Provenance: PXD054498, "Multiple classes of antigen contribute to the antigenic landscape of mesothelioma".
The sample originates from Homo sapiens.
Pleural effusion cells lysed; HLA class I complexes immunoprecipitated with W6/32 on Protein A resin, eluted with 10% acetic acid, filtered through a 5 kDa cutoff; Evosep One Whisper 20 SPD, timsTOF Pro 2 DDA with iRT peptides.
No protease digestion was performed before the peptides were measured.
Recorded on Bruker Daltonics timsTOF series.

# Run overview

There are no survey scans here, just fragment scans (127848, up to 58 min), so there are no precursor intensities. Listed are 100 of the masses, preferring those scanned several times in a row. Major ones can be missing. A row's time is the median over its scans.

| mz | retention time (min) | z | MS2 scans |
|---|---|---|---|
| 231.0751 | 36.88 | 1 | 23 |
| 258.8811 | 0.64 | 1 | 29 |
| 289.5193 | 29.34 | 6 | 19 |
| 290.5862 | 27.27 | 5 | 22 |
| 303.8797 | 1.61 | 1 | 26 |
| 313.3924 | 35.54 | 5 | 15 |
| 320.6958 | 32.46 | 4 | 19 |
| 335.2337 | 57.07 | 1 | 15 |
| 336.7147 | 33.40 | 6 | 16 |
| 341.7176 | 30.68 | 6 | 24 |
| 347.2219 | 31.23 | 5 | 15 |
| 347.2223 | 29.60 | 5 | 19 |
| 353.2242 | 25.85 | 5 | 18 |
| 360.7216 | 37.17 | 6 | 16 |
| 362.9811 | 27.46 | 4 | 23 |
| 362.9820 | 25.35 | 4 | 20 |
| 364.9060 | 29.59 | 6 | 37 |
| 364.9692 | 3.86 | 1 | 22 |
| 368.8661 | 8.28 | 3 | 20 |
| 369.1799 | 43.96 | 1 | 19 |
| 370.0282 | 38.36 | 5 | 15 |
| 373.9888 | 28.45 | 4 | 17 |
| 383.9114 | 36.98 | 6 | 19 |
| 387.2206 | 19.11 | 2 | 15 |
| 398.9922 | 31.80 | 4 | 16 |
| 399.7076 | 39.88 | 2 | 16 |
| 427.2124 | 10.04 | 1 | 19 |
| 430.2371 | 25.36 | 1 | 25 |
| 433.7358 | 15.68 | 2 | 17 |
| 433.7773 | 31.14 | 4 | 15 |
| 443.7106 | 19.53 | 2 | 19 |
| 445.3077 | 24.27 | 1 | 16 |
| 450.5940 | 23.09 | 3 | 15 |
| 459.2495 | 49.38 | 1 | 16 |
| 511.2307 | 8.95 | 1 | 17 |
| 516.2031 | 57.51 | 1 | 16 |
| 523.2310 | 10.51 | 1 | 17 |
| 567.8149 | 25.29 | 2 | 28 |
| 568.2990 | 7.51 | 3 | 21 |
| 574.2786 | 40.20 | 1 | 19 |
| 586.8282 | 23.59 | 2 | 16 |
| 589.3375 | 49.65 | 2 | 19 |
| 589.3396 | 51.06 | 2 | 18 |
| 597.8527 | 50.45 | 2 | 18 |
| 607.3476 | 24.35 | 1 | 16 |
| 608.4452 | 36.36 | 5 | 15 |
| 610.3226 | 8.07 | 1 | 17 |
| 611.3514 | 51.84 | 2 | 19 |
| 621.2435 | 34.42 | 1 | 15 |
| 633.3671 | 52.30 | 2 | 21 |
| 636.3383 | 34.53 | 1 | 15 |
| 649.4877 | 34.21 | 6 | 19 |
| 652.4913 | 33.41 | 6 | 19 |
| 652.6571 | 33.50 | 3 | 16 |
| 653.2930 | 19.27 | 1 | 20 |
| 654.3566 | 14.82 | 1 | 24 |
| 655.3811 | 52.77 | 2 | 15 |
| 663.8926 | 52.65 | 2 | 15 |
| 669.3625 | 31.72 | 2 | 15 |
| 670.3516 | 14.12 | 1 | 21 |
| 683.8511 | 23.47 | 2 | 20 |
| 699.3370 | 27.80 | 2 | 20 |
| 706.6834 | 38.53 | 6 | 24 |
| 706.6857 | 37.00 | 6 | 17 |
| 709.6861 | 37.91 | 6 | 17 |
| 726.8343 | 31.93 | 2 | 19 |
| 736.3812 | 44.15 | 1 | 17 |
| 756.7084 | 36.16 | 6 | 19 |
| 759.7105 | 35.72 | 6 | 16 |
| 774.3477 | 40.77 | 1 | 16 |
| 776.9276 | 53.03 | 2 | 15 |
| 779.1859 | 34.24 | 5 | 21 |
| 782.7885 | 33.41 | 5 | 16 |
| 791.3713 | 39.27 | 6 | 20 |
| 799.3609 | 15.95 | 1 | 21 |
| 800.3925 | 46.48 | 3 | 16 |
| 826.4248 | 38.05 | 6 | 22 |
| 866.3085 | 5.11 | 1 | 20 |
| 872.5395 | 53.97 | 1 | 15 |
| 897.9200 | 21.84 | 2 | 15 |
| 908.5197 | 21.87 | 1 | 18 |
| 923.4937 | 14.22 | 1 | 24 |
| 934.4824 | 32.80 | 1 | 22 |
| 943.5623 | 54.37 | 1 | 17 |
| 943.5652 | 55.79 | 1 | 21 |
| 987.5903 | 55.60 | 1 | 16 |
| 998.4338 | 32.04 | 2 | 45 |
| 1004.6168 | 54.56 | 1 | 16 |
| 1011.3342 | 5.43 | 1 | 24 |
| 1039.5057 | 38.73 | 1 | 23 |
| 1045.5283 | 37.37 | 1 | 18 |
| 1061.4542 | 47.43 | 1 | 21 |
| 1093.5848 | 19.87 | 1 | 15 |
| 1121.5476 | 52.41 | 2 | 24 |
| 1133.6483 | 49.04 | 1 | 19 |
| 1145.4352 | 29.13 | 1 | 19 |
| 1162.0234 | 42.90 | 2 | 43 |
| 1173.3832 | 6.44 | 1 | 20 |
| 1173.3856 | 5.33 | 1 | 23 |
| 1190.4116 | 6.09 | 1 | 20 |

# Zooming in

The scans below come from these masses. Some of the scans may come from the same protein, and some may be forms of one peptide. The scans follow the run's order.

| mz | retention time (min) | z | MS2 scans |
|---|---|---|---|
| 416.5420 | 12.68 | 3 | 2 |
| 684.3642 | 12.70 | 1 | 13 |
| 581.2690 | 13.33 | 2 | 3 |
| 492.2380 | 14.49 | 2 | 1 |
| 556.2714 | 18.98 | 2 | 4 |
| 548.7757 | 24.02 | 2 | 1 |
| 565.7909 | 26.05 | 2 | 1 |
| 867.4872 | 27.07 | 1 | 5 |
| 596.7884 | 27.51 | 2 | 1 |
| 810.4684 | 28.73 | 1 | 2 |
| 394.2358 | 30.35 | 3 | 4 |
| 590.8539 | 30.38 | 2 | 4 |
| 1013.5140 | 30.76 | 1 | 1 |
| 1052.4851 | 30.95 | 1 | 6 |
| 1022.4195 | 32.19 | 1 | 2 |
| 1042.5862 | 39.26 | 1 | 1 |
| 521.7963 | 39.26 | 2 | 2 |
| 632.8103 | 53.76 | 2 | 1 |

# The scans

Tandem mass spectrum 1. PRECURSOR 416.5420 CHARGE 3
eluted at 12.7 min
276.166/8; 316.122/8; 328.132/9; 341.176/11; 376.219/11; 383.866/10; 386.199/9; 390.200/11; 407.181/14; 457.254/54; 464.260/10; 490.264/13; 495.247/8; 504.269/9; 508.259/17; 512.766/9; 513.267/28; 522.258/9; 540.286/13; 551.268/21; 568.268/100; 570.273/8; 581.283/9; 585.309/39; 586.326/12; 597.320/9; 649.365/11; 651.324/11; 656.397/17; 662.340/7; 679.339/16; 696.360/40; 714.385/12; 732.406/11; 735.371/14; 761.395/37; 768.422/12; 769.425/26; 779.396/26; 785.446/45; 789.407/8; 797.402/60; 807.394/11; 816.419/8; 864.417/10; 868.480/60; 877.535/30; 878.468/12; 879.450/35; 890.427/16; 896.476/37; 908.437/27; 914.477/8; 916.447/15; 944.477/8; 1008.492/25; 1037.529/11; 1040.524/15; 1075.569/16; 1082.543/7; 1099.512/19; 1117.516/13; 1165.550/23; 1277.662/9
Fragment assignments:
779.40	y(9)
1008.49	y(11) +TQ
341.18	b(4)
540.29	b(6) +QA
522.26	b(6)-H2O
890.43	b(10)-NH3
Rank 1: PAATQAAPQAPPAG
Est. probability: 60%
Close rivals: YPPSASVVGASVGG (5%); anything else (35%)

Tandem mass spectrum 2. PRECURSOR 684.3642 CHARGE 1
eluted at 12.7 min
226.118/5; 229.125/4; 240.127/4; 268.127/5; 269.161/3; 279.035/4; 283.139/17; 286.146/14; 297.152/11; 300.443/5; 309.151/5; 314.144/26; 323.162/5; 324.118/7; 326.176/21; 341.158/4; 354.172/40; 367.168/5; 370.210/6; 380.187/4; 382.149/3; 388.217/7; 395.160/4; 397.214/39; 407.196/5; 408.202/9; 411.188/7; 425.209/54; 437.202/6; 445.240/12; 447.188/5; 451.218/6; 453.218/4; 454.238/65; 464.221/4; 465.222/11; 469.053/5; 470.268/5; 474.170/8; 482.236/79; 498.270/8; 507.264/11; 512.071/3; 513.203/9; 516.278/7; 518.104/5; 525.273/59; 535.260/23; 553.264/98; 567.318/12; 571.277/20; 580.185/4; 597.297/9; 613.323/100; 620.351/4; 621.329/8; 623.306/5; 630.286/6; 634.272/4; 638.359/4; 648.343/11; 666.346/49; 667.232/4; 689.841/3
Fragment assignments:
388.22	y(5)
445.24	y(6) +G
516.28	y(7) +A
613.32	y(8) +P
240.13	b(3) +APA
297.15	b(4) +G
354.17	b(5) +G
425.21	b(6) +A
482.24	b(7) +G
553.26	b(8) +A
407.20	b(6)-H2O
464.22	b(7)-H2O
535.26	b(8)-H2O
269.16	a(4)
326.18	a(5)
397.21	a(6)
454.24	a(7)
525.27	a(8)
666.35	precursor-H2O
226.12	internal PAG
283.14	internal PAGG
411.19	internal PAGGAG
Rank 1: APAGGAGAL
Est. probability: 99%
Close rivals: -

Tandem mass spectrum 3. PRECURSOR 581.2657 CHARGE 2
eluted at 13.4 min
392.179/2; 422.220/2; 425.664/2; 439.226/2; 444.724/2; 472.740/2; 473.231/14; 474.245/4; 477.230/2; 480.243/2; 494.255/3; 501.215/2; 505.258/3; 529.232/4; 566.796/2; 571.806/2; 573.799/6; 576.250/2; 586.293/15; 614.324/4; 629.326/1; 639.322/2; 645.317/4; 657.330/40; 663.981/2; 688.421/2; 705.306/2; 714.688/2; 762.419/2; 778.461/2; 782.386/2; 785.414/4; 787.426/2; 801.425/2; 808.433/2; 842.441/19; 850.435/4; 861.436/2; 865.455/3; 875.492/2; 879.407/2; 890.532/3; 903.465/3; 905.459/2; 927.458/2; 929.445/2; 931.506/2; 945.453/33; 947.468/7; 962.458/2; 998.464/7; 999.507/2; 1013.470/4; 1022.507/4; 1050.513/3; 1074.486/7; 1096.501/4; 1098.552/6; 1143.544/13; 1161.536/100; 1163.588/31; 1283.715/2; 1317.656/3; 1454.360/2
Fragment assignments:
439.23	y(3) +RTY
586.29	y(4) +F
657.33	y(5) +A
842.44	y(7) +GK
945.45	y(8) +C
473.23	y(8)(2+)
1074.49	y(9) +E
879.41	b(8)
639.32	y(5)-H2O
529.23	y(9)-NH3(2+)
1161.54	precursor
Rank 1: SECGKAFRTY
Est. probability: 99%
Close rivals: -

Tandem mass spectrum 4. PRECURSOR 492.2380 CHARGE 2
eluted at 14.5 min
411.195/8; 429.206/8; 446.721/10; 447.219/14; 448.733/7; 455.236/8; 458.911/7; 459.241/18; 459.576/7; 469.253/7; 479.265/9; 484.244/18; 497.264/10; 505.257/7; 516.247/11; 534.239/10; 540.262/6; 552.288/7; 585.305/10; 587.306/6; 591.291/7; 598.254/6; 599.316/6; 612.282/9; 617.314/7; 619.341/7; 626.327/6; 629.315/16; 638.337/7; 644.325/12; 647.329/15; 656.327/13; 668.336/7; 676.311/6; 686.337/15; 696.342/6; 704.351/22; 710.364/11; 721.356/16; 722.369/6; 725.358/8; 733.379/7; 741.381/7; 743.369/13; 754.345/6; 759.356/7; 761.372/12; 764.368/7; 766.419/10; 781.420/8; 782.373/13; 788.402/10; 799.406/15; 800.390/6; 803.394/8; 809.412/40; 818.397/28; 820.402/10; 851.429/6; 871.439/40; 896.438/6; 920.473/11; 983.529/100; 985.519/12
Fragment assignments:
722.37	y(8)
809.41	y(9) +S
896.44	y(10) +S
448.73	y(10)(2+)
447.22	b(5)
534.24	b(6) +S
647.33	b(7) +L
704.35	b(8) +G
761.37	b(9) +G
818.40	b(10) +G
429.21	b(5)-H2O
516.25	b(6)-H2O
629.32	b(7)-H2O
686.34	b(8)-H2O
743.37	b(9)-H2O
800.39	b(10)-H2O
619.34	a(7)
733.38	a(9)
Rank 1: SSSKGSLGGGF
Est. probability: 99%
Close rivals: -

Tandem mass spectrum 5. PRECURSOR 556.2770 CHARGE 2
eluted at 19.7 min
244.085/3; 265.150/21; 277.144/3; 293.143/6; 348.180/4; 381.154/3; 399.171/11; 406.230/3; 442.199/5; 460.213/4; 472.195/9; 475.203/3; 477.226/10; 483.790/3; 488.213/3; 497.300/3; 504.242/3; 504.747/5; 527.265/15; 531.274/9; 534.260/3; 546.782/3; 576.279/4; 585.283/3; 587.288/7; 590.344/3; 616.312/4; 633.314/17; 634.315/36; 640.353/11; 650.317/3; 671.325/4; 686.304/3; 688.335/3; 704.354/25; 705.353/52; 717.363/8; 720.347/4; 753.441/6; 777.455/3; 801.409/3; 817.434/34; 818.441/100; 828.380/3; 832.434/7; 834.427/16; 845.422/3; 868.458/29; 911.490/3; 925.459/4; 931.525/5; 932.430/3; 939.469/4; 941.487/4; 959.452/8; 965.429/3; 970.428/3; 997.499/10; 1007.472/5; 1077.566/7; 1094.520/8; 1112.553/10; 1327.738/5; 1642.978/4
Fragment assignments:
399.17	y(3) +HGW
527.27	y(4) +K
640.35	y(5) +I
753.44	y(6) +L
868.46	y(7) +D
997.50	y(8) +E
244.09	b(2) +NE
472.20	b(4) +DL
585.28	b(5) +I
348.18	b(6)-H2O(2+)
832.43	b(7)-H2O
Rank 1: NEDLIKHGW
Est. probability: 99%
Close rivals: -

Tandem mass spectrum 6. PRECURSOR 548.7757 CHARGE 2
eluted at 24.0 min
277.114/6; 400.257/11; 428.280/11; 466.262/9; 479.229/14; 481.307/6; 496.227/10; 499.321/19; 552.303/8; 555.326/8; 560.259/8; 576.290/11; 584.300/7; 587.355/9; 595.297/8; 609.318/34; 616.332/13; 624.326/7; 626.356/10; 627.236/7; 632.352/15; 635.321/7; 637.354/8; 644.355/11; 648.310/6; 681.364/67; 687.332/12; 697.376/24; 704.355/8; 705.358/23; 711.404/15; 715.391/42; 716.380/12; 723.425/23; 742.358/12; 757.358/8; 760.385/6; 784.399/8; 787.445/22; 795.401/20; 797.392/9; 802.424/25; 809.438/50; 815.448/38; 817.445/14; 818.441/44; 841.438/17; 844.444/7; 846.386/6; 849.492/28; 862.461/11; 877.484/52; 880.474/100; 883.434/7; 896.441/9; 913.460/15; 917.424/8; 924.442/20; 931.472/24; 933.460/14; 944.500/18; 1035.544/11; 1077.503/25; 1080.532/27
Fragment assignments:
609.32	y(5)
809.44	y(7) +SL
880.47	y(8) +A
616.33	b(6)
715.39	b(7) +V
802.42	b(8) +S
931.47	b(9) +E
277.11	y(2)-H2O
862.46	y(8)-H2O
697.38	b(7)-H2O
784.40	b(8)-H2O
913.46	b(9)-H2O
400.26	internal ASLK
428.28	internal SLKV
Rank 1: SEASLKVSEF
Est. probability: 99%
Close rivals: -

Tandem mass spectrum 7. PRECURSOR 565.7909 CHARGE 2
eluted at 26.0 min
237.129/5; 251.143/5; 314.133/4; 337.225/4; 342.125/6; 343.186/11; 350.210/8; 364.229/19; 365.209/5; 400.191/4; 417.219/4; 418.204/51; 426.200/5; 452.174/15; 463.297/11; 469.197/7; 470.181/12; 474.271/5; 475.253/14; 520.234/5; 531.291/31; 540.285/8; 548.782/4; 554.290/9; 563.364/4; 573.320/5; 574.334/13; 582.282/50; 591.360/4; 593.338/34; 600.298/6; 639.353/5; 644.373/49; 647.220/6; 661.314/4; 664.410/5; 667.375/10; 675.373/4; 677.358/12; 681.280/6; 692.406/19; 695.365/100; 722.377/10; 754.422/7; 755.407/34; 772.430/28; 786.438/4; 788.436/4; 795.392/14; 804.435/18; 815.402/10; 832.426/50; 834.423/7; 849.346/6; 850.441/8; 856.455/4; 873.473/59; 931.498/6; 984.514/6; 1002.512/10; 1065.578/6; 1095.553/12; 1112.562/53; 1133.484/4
Fragment assignments:
418.20	y(3) +HVY
531.29	y(4) +I
644.37	y(5) +L
772.43	y(6) +Q
873.47	y(7) +T
1002.51	y(8) +E
600.30	b(5)
850.44	b(7) +IH
475.25	b(8)(2+) +V
400.19	y(3)-H2O
755.41	y(6)-NH3
856.46	y(7)-NH3
984.51	y(8)-H2O
342.13	b(3)-NH3
469.20	b(4)-H2O
470.18	b(4)-NH3
582.28	b(5)-H2O
695.37	b(6)-H2O
832.43	b(7)-H2O
417.22	b(7)-NH3(2+)
931.50	b(8)-H2O
237.13	internal HV
364.23	internal LIH
463.30	internal LIHV
Rank 1: QETQLIHVY
Est. probability: 99%
Close rivals: -

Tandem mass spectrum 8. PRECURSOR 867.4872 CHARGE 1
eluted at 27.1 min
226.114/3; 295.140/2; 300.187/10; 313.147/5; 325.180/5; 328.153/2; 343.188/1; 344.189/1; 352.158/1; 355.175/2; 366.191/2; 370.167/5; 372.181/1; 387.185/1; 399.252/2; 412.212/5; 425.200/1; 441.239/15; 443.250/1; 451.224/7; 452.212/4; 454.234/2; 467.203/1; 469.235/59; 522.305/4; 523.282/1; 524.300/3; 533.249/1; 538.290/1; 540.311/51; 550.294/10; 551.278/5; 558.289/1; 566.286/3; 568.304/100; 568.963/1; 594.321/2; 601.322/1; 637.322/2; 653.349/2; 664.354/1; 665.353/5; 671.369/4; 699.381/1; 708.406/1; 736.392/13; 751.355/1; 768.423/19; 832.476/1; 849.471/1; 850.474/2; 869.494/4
Fragment assignments:
300.19	y(3) +PAL
399.25	y(4) +V
671.37	y(7) +QSG
768.42	y(8) +P
325.18	b(3) +VPQ
412.21	b(4) +S
469.24	b(5) +G
568.30	b(6) +V
665.35	b(7) +P
736.39	b(8) +A
653.35	y(7)-H2O
451.22	b(5)-H2O
452.21	b(5)-NH3
550.29	b(6)-H2O
551.28	b(6)-NH3
441.24	a(5)
540.31	a(6)
849.47	precursor-H2O
850.47	precursor-NH3
226.11	internal PQ
295.14	internal PQS-H2O
313.15	internal PQS
370.17	internal PQSG
372.18	internal QSGV
566.29	internal PQSGVP
Rank 1: VPQSGVPAL
Est. probability: 95%
Close rivals: -

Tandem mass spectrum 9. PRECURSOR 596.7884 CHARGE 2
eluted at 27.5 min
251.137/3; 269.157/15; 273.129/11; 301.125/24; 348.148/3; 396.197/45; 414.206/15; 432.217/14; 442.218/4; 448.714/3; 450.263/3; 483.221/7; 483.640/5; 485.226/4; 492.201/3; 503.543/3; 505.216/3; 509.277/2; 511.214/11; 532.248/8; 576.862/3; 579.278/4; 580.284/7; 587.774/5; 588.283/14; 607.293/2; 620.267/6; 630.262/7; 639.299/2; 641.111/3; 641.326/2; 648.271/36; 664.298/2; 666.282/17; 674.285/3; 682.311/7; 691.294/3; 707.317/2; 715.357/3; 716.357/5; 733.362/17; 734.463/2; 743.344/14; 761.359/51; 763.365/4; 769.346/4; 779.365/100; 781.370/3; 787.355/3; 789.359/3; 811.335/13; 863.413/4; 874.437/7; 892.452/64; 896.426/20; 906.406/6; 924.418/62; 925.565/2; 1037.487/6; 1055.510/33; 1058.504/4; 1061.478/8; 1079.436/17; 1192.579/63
Fragment assignments:
269.16	y(2) +HL
432.22	y(3) +Y
682.31	y(5) +SY
779.37	y(6) +P
892.45	y(7) +L
1055.51	y(8) +Y
301.13	b(2) +HY
414.21	b(3) +L
761.36	b(6) +PSY
924.42	b(7) +Y
1061.48	b(8) +H
664.30	y(5)-H2O
874.44	y(7)-H2O
1037.49	y(8)-H2O
396.20	b(3)-H2O
580.28	b(5)-H2O
743.34	b(6)-H2O
906.41	b(7)-H2O
273.13	a(2)
733.36	a(6)
896.43	a(7)
587.77	precursor-H2O(2+)
588.28	precursor-NH3(2+)
1192.58	precursor
348.15	internal PSY
511.21	internal PSYY
648.27	internal PSYYH
Rank 1: HYLPSYYHL
Est. probability: 99%
Close rivals: -

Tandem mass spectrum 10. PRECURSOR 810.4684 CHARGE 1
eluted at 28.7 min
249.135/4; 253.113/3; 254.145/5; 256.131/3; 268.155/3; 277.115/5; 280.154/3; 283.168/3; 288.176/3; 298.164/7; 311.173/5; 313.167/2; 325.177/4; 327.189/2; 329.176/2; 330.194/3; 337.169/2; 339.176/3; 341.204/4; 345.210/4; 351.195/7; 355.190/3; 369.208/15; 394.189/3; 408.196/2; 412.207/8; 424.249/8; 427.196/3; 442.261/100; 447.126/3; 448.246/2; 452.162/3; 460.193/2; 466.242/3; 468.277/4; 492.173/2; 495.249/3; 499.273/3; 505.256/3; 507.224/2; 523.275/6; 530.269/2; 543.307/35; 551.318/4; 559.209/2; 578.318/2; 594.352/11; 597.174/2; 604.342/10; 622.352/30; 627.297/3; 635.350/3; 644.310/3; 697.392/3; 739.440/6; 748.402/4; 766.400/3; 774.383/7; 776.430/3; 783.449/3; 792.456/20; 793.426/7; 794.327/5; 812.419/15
Fragment assignments:
345.21	y(4)
442.26	y(5) +P
543.31	y(6) +T
739.44	y(8) +PV
268.16	b(3) +APV
369.21	b(4) +T
523.28	b(6) +PG
622.35	b(7) +V
351.20	b(4)-H2O
448.25	b(5)-H2O
604.34	b(7)-H2O
594.35	a(7)
792.46	precursor-H2O
793.43	precursor-NH3
254.15	internal PGV
256.13	internal TPG
311.17	internal PGVG
355.19	internal VTPG
551.32	internal PVTPGV
Rank 1: APVTPGVGL
Est. probability: 99%
Close rivals: -

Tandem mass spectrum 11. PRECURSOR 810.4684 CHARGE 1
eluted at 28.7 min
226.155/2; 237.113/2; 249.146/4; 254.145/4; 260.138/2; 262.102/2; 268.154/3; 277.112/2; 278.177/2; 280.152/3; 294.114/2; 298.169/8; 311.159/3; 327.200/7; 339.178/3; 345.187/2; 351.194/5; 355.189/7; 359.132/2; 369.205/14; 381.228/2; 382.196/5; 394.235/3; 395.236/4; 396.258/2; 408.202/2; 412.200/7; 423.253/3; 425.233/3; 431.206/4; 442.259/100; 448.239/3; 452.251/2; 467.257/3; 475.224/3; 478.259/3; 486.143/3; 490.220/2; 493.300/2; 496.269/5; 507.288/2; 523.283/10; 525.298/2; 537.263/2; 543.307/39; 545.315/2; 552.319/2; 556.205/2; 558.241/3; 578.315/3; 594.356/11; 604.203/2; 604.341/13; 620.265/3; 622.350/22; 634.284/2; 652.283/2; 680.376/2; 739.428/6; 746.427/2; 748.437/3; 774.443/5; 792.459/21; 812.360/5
Same precursor as scan 10 and at about the same time. Shared peaks include scan 10's b(4), b(6), b(7), y(5), y(6) and y(8).
Fragment assignments:
442.26	y(5)
543.31	y(6) +T
739.43	y(8) +PV
369.21	b(4)
523.28	b(6) +PG
622.35	b(7) +V
327.20	y(4)-H2O
525.30	y(6)-H2O
351.19	b(4)-H2O
604.34	b(7)-H2O
594.36	a(7)
792.46	precursor-H2O
254.15	internal PGV
298.17	internal PVT
355.19	internal VTPG
452.25	internal PVTPG
Rank 1: APVTPGVGL
Est. probability: 99%
Close rivals: -

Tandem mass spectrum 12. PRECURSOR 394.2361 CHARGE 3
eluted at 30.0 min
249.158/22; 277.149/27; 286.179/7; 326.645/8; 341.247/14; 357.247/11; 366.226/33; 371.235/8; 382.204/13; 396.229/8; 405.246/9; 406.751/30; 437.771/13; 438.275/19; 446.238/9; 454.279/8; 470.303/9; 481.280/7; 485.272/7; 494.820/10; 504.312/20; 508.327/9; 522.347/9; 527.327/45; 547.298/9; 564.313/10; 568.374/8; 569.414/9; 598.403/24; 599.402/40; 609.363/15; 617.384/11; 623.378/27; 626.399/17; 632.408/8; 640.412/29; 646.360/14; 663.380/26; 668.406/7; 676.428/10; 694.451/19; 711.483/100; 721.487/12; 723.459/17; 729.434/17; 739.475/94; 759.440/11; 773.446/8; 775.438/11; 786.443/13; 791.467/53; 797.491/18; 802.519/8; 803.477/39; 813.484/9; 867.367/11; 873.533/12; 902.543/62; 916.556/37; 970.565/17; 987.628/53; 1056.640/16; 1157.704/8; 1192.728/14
Fragment assignments:
564.31	y(5)
663.38	y(6) +V
791.47	y(7) +K
396.23	y(7)(2+)
277.15	b(2) +LY
617.38	b(5) +LKV
802.52	b(7) +KG
916.56	b(8) +N
508.33	b(9)(2+) +V
547.30	y(5)-NH3
646.36	y(6)-NH3
599.40	b(5)-H2O
249.16	a(2)
341.25	internal LKV
405.25	internal YLK
504.31	internal YLKV
Rank 1: LYLKVKGNVF
Est. probability: 99%
Close rivals: -

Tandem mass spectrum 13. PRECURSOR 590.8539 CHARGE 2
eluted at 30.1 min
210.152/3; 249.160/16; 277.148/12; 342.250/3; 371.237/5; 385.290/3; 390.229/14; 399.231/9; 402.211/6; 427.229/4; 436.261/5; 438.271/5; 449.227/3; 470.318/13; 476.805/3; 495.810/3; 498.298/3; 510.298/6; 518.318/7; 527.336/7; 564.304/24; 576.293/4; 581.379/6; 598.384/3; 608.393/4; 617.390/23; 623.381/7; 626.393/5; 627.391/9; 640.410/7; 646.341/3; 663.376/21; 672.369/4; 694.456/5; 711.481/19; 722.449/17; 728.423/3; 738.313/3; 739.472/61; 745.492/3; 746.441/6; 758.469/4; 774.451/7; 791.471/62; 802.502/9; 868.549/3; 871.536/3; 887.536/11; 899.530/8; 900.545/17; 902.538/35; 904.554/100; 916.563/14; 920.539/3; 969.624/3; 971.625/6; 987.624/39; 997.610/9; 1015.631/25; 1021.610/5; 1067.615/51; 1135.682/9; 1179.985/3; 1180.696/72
Same neutral mass as scan 12, at another charge and at about the same time. Shared peaks include scan 12's b(2), b(5), b(7), b(8), y(5), y(6) and y(7).
Fragment assignments:
564.30	y(5)
663.38	y(6) +V
791.47	y(7) +K
904.55	y(8) +L
1067.62	y(9) +Y
277.15	b(2) +LY
390.23	b(3) +L
518.32	b(4) +K
617.39	b(5) +V
745.49	b(6) +K
802.50	b(7) +G
916.56	b(8) +N
1015.63	b(9) +V
646.34	y(6)-NH3
774.45	y(7)-NH3
887.54	y(8)-NH3
899.53	b(8)-NH3
997.61	b(9)-H2O
249.16	a(2)
987.62	a(9)
1180.70	precursor
399.23	internal VKGN
Rank 1: LYLKVKGNVF
Est. probability: 99%
Close rivals: -

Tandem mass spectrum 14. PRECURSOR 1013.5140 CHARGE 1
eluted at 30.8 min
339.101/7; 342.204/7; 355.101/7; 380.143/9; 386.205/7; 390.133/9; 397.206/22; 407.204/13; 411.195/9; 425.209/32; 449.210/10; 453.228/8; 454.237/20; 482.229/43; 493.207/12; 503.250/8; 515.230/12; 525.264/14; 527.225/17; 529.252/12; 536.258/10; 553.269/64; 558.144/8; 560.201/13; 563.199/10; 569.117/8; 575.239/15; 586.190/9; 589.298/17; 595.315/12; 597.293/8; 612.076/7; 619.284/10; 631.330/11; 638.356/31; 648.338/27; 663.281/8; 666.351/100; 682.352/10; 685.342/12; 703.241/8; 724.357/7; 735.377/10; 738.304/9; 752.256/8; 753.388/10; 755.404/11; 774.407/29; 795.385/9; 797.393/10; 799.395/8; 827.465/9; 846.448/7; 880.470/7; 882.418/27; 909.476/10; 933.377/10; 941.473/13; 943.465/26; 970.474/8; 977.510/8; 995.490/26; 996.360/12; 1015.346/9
Relative to scan 2, the neutral mass is about 329.15 Da heavier. Shared peaks include that scan's b(6), b(7) and b(8). Moved by the same mass: that scan's y(6) to 774.41 (y(9) here).
Fragment assignments:
589.30	y(6)
774.41	y(9) +GGA
425.21	b(6)
482.23	b(7) +G
553.27	b(8) +A
666.35	b(9) +L
753.39	b(10) +S
882.42	b(11) +E
407.20	b(6)-H2O
648.34	b(9)-H2O
735.38	b(10)-H2O
454.24	a(7)
638.36	a(9)
995.49	precursor-H2O
411.20	internal PAGGAG
Rank 1: APAGGAGALSEL
Est. probability: 99%
Close rivals: -

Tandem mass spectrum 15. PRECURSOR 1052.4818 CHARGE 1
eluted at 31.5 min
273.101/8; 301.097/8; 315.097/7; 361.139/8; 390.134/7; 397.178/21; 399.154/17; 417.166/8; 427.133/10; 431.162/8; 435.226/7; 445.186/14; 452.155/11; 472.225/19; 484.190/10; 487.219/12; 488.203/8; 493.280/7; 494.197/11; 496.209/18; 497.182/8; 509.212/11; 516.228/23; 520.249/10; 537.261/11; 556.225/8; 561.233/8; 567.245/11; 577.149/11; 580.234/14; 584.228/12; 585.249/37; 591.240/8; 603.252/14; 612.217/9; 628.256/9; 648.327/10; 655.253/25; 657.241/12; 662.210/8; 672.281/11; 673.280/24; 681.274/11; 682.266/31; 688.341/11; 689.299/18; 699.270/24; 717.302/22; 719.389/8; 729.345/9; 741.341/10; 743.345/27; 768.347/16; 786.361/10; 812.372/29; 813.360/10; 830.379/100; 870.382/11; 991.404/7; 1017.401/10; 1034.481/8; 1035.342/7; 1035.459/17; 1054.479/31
Fragment assignments:
537.26	y(5)
445.19	b(4)
516.23	b(5) +A
603.25	b(6) +S
717.30	b(7) +N
830.38	b(8) +I
520.25	y(5)-NH3
585.25	b(6)-H2O
699.27	b(7)-H2O
812.37	b(8)-H2O
813.36	b(8)-NH3
870.38	b(9)-NH3
689.30	a(7)
1034.48	precursor-H2O
1035.46	precursor-NH3
Rank 1: TEVDASNIGF
Est. probability: 99%
Close rivals: -

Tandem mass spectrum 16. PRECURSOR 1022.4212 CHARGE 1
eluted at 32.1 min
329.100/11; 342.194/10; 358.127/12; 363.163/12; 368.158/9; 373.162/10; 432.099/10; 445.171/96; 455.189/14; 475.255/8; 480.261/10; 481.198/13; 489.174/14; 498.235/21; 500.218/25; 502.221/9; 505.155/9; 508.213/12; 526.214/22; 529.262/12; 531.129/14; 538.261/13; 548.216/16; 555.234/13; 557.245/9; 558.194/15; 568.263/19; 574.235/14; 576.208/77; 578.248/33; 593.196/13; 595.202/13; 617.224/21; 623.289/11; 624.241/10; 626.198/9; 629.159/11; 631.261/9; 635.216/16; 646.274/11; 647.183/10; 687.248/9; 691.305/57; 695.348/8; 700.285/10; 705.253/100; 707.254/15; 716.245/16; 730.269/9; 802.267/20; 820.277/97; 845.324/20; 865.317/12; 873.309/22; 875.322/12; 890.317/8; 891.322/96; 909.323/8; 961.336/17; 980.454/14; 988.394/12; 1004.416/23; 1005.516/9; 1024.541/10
Fragment assignments:
578.25	y(5)
445.17	b(4)
576.21	b(5) +M
705.25	b(6) +E
820.28	b(7) +D
891.32	b(8) +A
558.19	b(5)-H2O
687.25	b(6)-H2O
802.27	b(7)-H2O
873.31	b(8)-H2O
548.22	a(5)
1004.42	precursor-H2O
489.17	internal PMEM
505.16	internal EMED
Rank 1: SPMEMEDAL
Est. probability: 90%
Close rivals: -

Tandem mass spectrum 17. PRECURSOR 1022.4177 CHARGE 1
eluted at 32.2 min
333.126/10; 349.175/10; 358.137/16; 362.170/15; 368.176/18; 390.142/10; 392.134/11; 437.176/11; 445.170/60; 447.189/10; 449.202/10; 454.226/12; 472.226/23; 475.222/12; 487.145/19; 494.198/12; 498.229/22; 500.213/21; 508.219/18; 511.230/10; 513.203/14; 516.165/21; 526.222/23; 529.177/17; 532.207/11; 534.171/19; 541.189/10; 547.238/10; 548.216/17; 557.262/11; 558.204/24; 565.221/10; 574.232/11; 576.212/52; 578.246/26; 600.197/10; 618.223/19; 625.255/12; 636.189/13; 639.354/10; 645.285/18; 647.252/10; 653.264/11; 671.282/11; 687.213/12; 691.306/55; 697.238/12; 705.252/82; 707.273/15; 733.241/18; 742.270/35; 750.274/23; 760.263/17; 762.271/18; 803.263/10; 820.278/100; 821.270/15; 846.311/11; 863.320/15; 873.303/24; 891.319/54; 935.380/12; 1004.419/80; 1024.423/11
Same precursor as scan 16 and at about the same time. The peaks in common include scan 16's b(4), b(5), b(6), b(7), b(8) and y(5).
Fragment assignments:
578.25	y(5)
935.38	y(8) +PME
445.17	b(4)
576.21	b(5) +M
705.25	b(6) +E
820.28	b(7) +D
891.32	b(8) +A
558.20	b(5)-H2O
873.30	b(8)-H2O
548.22	a(5)
863.32	a(8)
358.14	internal PME
392.13	internal MEM
618.22	internal PMEME
733.24	internal PMEMED
821.27	b(7) iso1
Rank 1: SPMEMEDAL
Est. probability: 99%
Close rivals: -

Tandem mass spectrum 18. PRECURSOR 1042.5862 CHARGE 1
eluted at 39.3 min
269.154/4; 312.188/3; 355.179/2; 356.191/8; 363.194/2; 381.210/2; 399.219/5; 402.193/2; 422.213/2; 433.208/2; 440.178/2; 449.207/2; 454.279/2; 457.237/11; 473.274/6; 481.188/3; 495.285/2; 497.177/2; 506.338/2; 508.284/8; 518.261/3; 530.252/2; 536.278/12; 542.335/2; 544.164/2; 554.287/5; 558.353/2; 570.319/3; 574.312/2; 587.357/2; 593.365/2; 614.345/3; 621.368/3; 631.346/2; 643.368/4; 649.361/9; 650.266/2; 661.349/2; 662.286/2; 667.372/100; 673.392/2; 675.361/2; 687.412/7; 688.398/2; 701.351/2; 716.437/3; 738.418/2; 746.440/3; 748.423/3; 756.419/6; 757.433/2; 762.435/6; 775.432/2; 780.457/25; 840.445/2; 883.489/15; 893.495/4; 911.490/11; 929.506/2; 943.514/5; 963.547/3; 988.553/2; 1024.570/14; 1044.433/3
Fragment assignments:
269.15	y(2) +HI
356.19	y(3) +S
457.24	y(4) +T
570.32	y(5) +L
667.37	y(6) +P
780.46	y(7) +L
943.51	y(8) +Y
473.27	b(4)
687.41	b(6) +LT
911.49	b(8) +SH
649.36	y(6)-H2O
762.44	y(7)-H2O
756.42	b(7)-H2O
893.50	b(8)-H2O
883.49	a(8)
1024.57	precursor-H2O
312.19	internal PLT
399.22	internal PLTS
536.28	internal PLTSH
757.43	b(7)-H2O iso1
Rank 1: VYLPLTSHI
Est. probability: 99%
Close rivals: -

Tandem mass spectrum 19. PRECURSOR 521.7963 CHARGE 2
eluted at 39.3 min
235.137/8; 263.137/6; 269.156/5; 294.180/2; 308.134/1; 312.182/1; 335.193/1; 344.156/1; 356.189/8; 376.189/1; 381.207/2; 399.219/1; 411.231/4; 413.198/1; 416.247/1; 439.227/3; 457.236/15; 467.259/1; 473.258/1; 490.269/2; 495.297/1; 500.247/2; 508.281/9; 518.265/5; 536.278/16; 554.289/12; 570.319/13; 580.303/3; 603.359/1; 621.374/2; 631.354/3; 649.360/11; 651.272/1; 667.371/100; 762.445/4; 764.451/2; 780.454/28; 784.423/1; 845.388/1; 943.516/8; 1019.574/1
Same neutral mass as scan 18, at another charge and at about the same time. Shared peaks include scan 18's y(2), y(3), y(4), y(5), y(6), y(7) and y(8).
Fragment assignments:
269.16	y(2) +HI
356.19	y(3) +S
457.24	y(4) +T
570.32	y(5) +L
667.37	y(6) +P
780.45	y(7) +L
943.52	y(8) +Y
263.14	b(2) +VY
439.23	y(4)-H2O
649.36	y(6)-H2O
762.45	y(7)-H2O
399.22	internal PLTS
536.28	internal PLTSH
Rank 1: VYLPLTSHI
Est. probability: 99%
Close rivals: -

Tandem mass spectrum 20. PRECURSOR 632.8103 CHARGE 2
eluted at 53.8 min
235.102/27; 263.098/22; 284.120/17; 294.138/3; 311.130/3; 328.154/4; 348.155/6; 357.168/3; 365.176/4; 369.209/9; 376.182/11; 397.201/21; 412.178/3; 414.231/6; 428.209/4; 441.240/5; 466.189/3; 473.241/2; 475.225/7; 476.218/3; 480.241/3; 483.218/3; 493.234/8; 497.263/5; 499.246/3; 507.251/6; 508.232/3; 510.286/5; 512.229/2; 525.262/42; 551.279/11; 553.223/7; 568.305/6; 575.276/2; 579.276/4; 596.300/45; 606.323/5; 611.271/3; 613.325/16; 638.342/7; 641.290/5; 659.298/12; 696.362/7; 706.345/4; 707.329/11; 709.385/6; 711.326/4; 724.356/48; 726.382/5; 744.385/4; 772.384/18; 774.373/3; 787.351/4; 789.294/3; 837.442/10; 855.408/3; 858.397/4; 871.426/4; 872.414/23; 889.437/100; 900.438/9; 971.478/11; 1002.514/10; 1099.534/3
Fragment assignments:
294.14	y(2) +QF
365.18	y(3) +A
493.23	y(4) +Q
606.32	y(5) +I
889.44	y(8) +PAD
1002.51	y(9) +L
263.10	b(2) +DF
376.18	b(3) +L
473.24	b(4) +P
659.30	b(6) +AD
772.38	b(7) +I
900.44	b(8) +Q
971.48	b(9) +A
1099.53	b(10) +Q
348.16	y(3)-NH3
475.23	y(4)-H2O
476.22	y(4)-NH3
774.37	y(7)-H2O
871.43	y(8)-H2O
872.41	y(8)-NH3
641.29	b(6)-H2O
235.10	a(2)
744.39	a(7)
284.12	internal PAD
328.15	internal QAQ
357.17	internal DIQ
397.20	internal LPAD
428.21	internal ADIQ
441.24	internal IQAQ
525.26	internal PADIQ
596.30	internal PADIQA
Rank 1: DFLPADIQAQF
Est. probability: 99%
Close rivals: -

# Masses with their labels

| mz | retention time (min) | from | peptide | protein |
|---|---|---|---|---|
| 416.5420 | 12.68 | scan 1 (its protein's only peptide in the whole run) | PAATQAAPQAPPAG (uncertain) | YAP1, if the peptide is right (rests on one peptide) |
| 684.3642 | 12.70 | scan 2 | APAGGAGAL | IER5L |
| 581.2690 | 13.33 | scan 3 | SECGKAFRTY | ZNF217 |
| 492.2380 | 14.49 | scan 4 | SSSKGSLGGGF | KRT10 (or a close relative), a contaminant |
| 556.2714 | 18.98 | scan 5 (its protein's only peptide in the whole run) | NEDLIKHGW | CCDC25 (rests on one peptide) |
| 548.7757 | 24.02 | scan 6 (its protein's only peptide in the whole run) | SEASLKVSEF | UTP14A (or a close relative) (rests on one peptide) |
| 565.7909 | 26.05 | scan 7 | QETQLIHVY | SNX8 |
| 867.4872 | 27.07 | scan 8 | VPQSGVPAL | ATXN2L |
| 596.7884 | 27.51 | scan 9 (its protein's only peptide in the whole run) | HYLPSYYHL | DCPS (rests on one peptide) |
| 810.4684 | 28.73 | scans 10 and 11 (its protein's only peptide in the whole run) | APVTPGVGL | MBNL2 (rests on one peptide) |
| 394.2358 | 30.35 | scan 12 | LYLKVKGNVF | RPL19 |
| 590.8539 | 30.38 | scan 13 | LYLKVKGNVF | RPL19 |
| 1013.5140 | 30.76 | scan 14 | APAGGAGALSEL | IER5L |
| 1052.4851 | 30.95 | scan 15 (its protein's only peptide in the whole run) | TEVDASNIGF | RNPC3 (rests on one peptide) |
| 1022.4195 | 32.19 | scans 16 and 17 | SPMEMEDAL | ZNF217 |
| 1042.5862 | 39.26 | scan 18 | VYLPLTSHI | SNX8 |
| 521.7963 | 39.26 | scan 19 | VYLPLTSHI | SNX8 |
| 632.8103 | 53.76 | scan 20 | DFLPADIQAQF | SNX8 |

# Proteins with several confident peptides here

- Scans 2 and 14: 2 peptides of Immediate early response gene 5-like protein (IER5L, Q5T953). These scans cover residues 145-156 of its 404 residues.
- Scans 3, 16 and 17: 2 peptides of Zinc finger protein 217 (ZNF217, O75362). These scans cover residues 30-38 and 378-387 of its 1048 residues.
- Scans 7, 18, 19 and 20: 3 peptides of Sorting nexin-8 (SNX8, Q9Y5X2). These scans cover residues 208-218 and 399-414 of its 465 residues.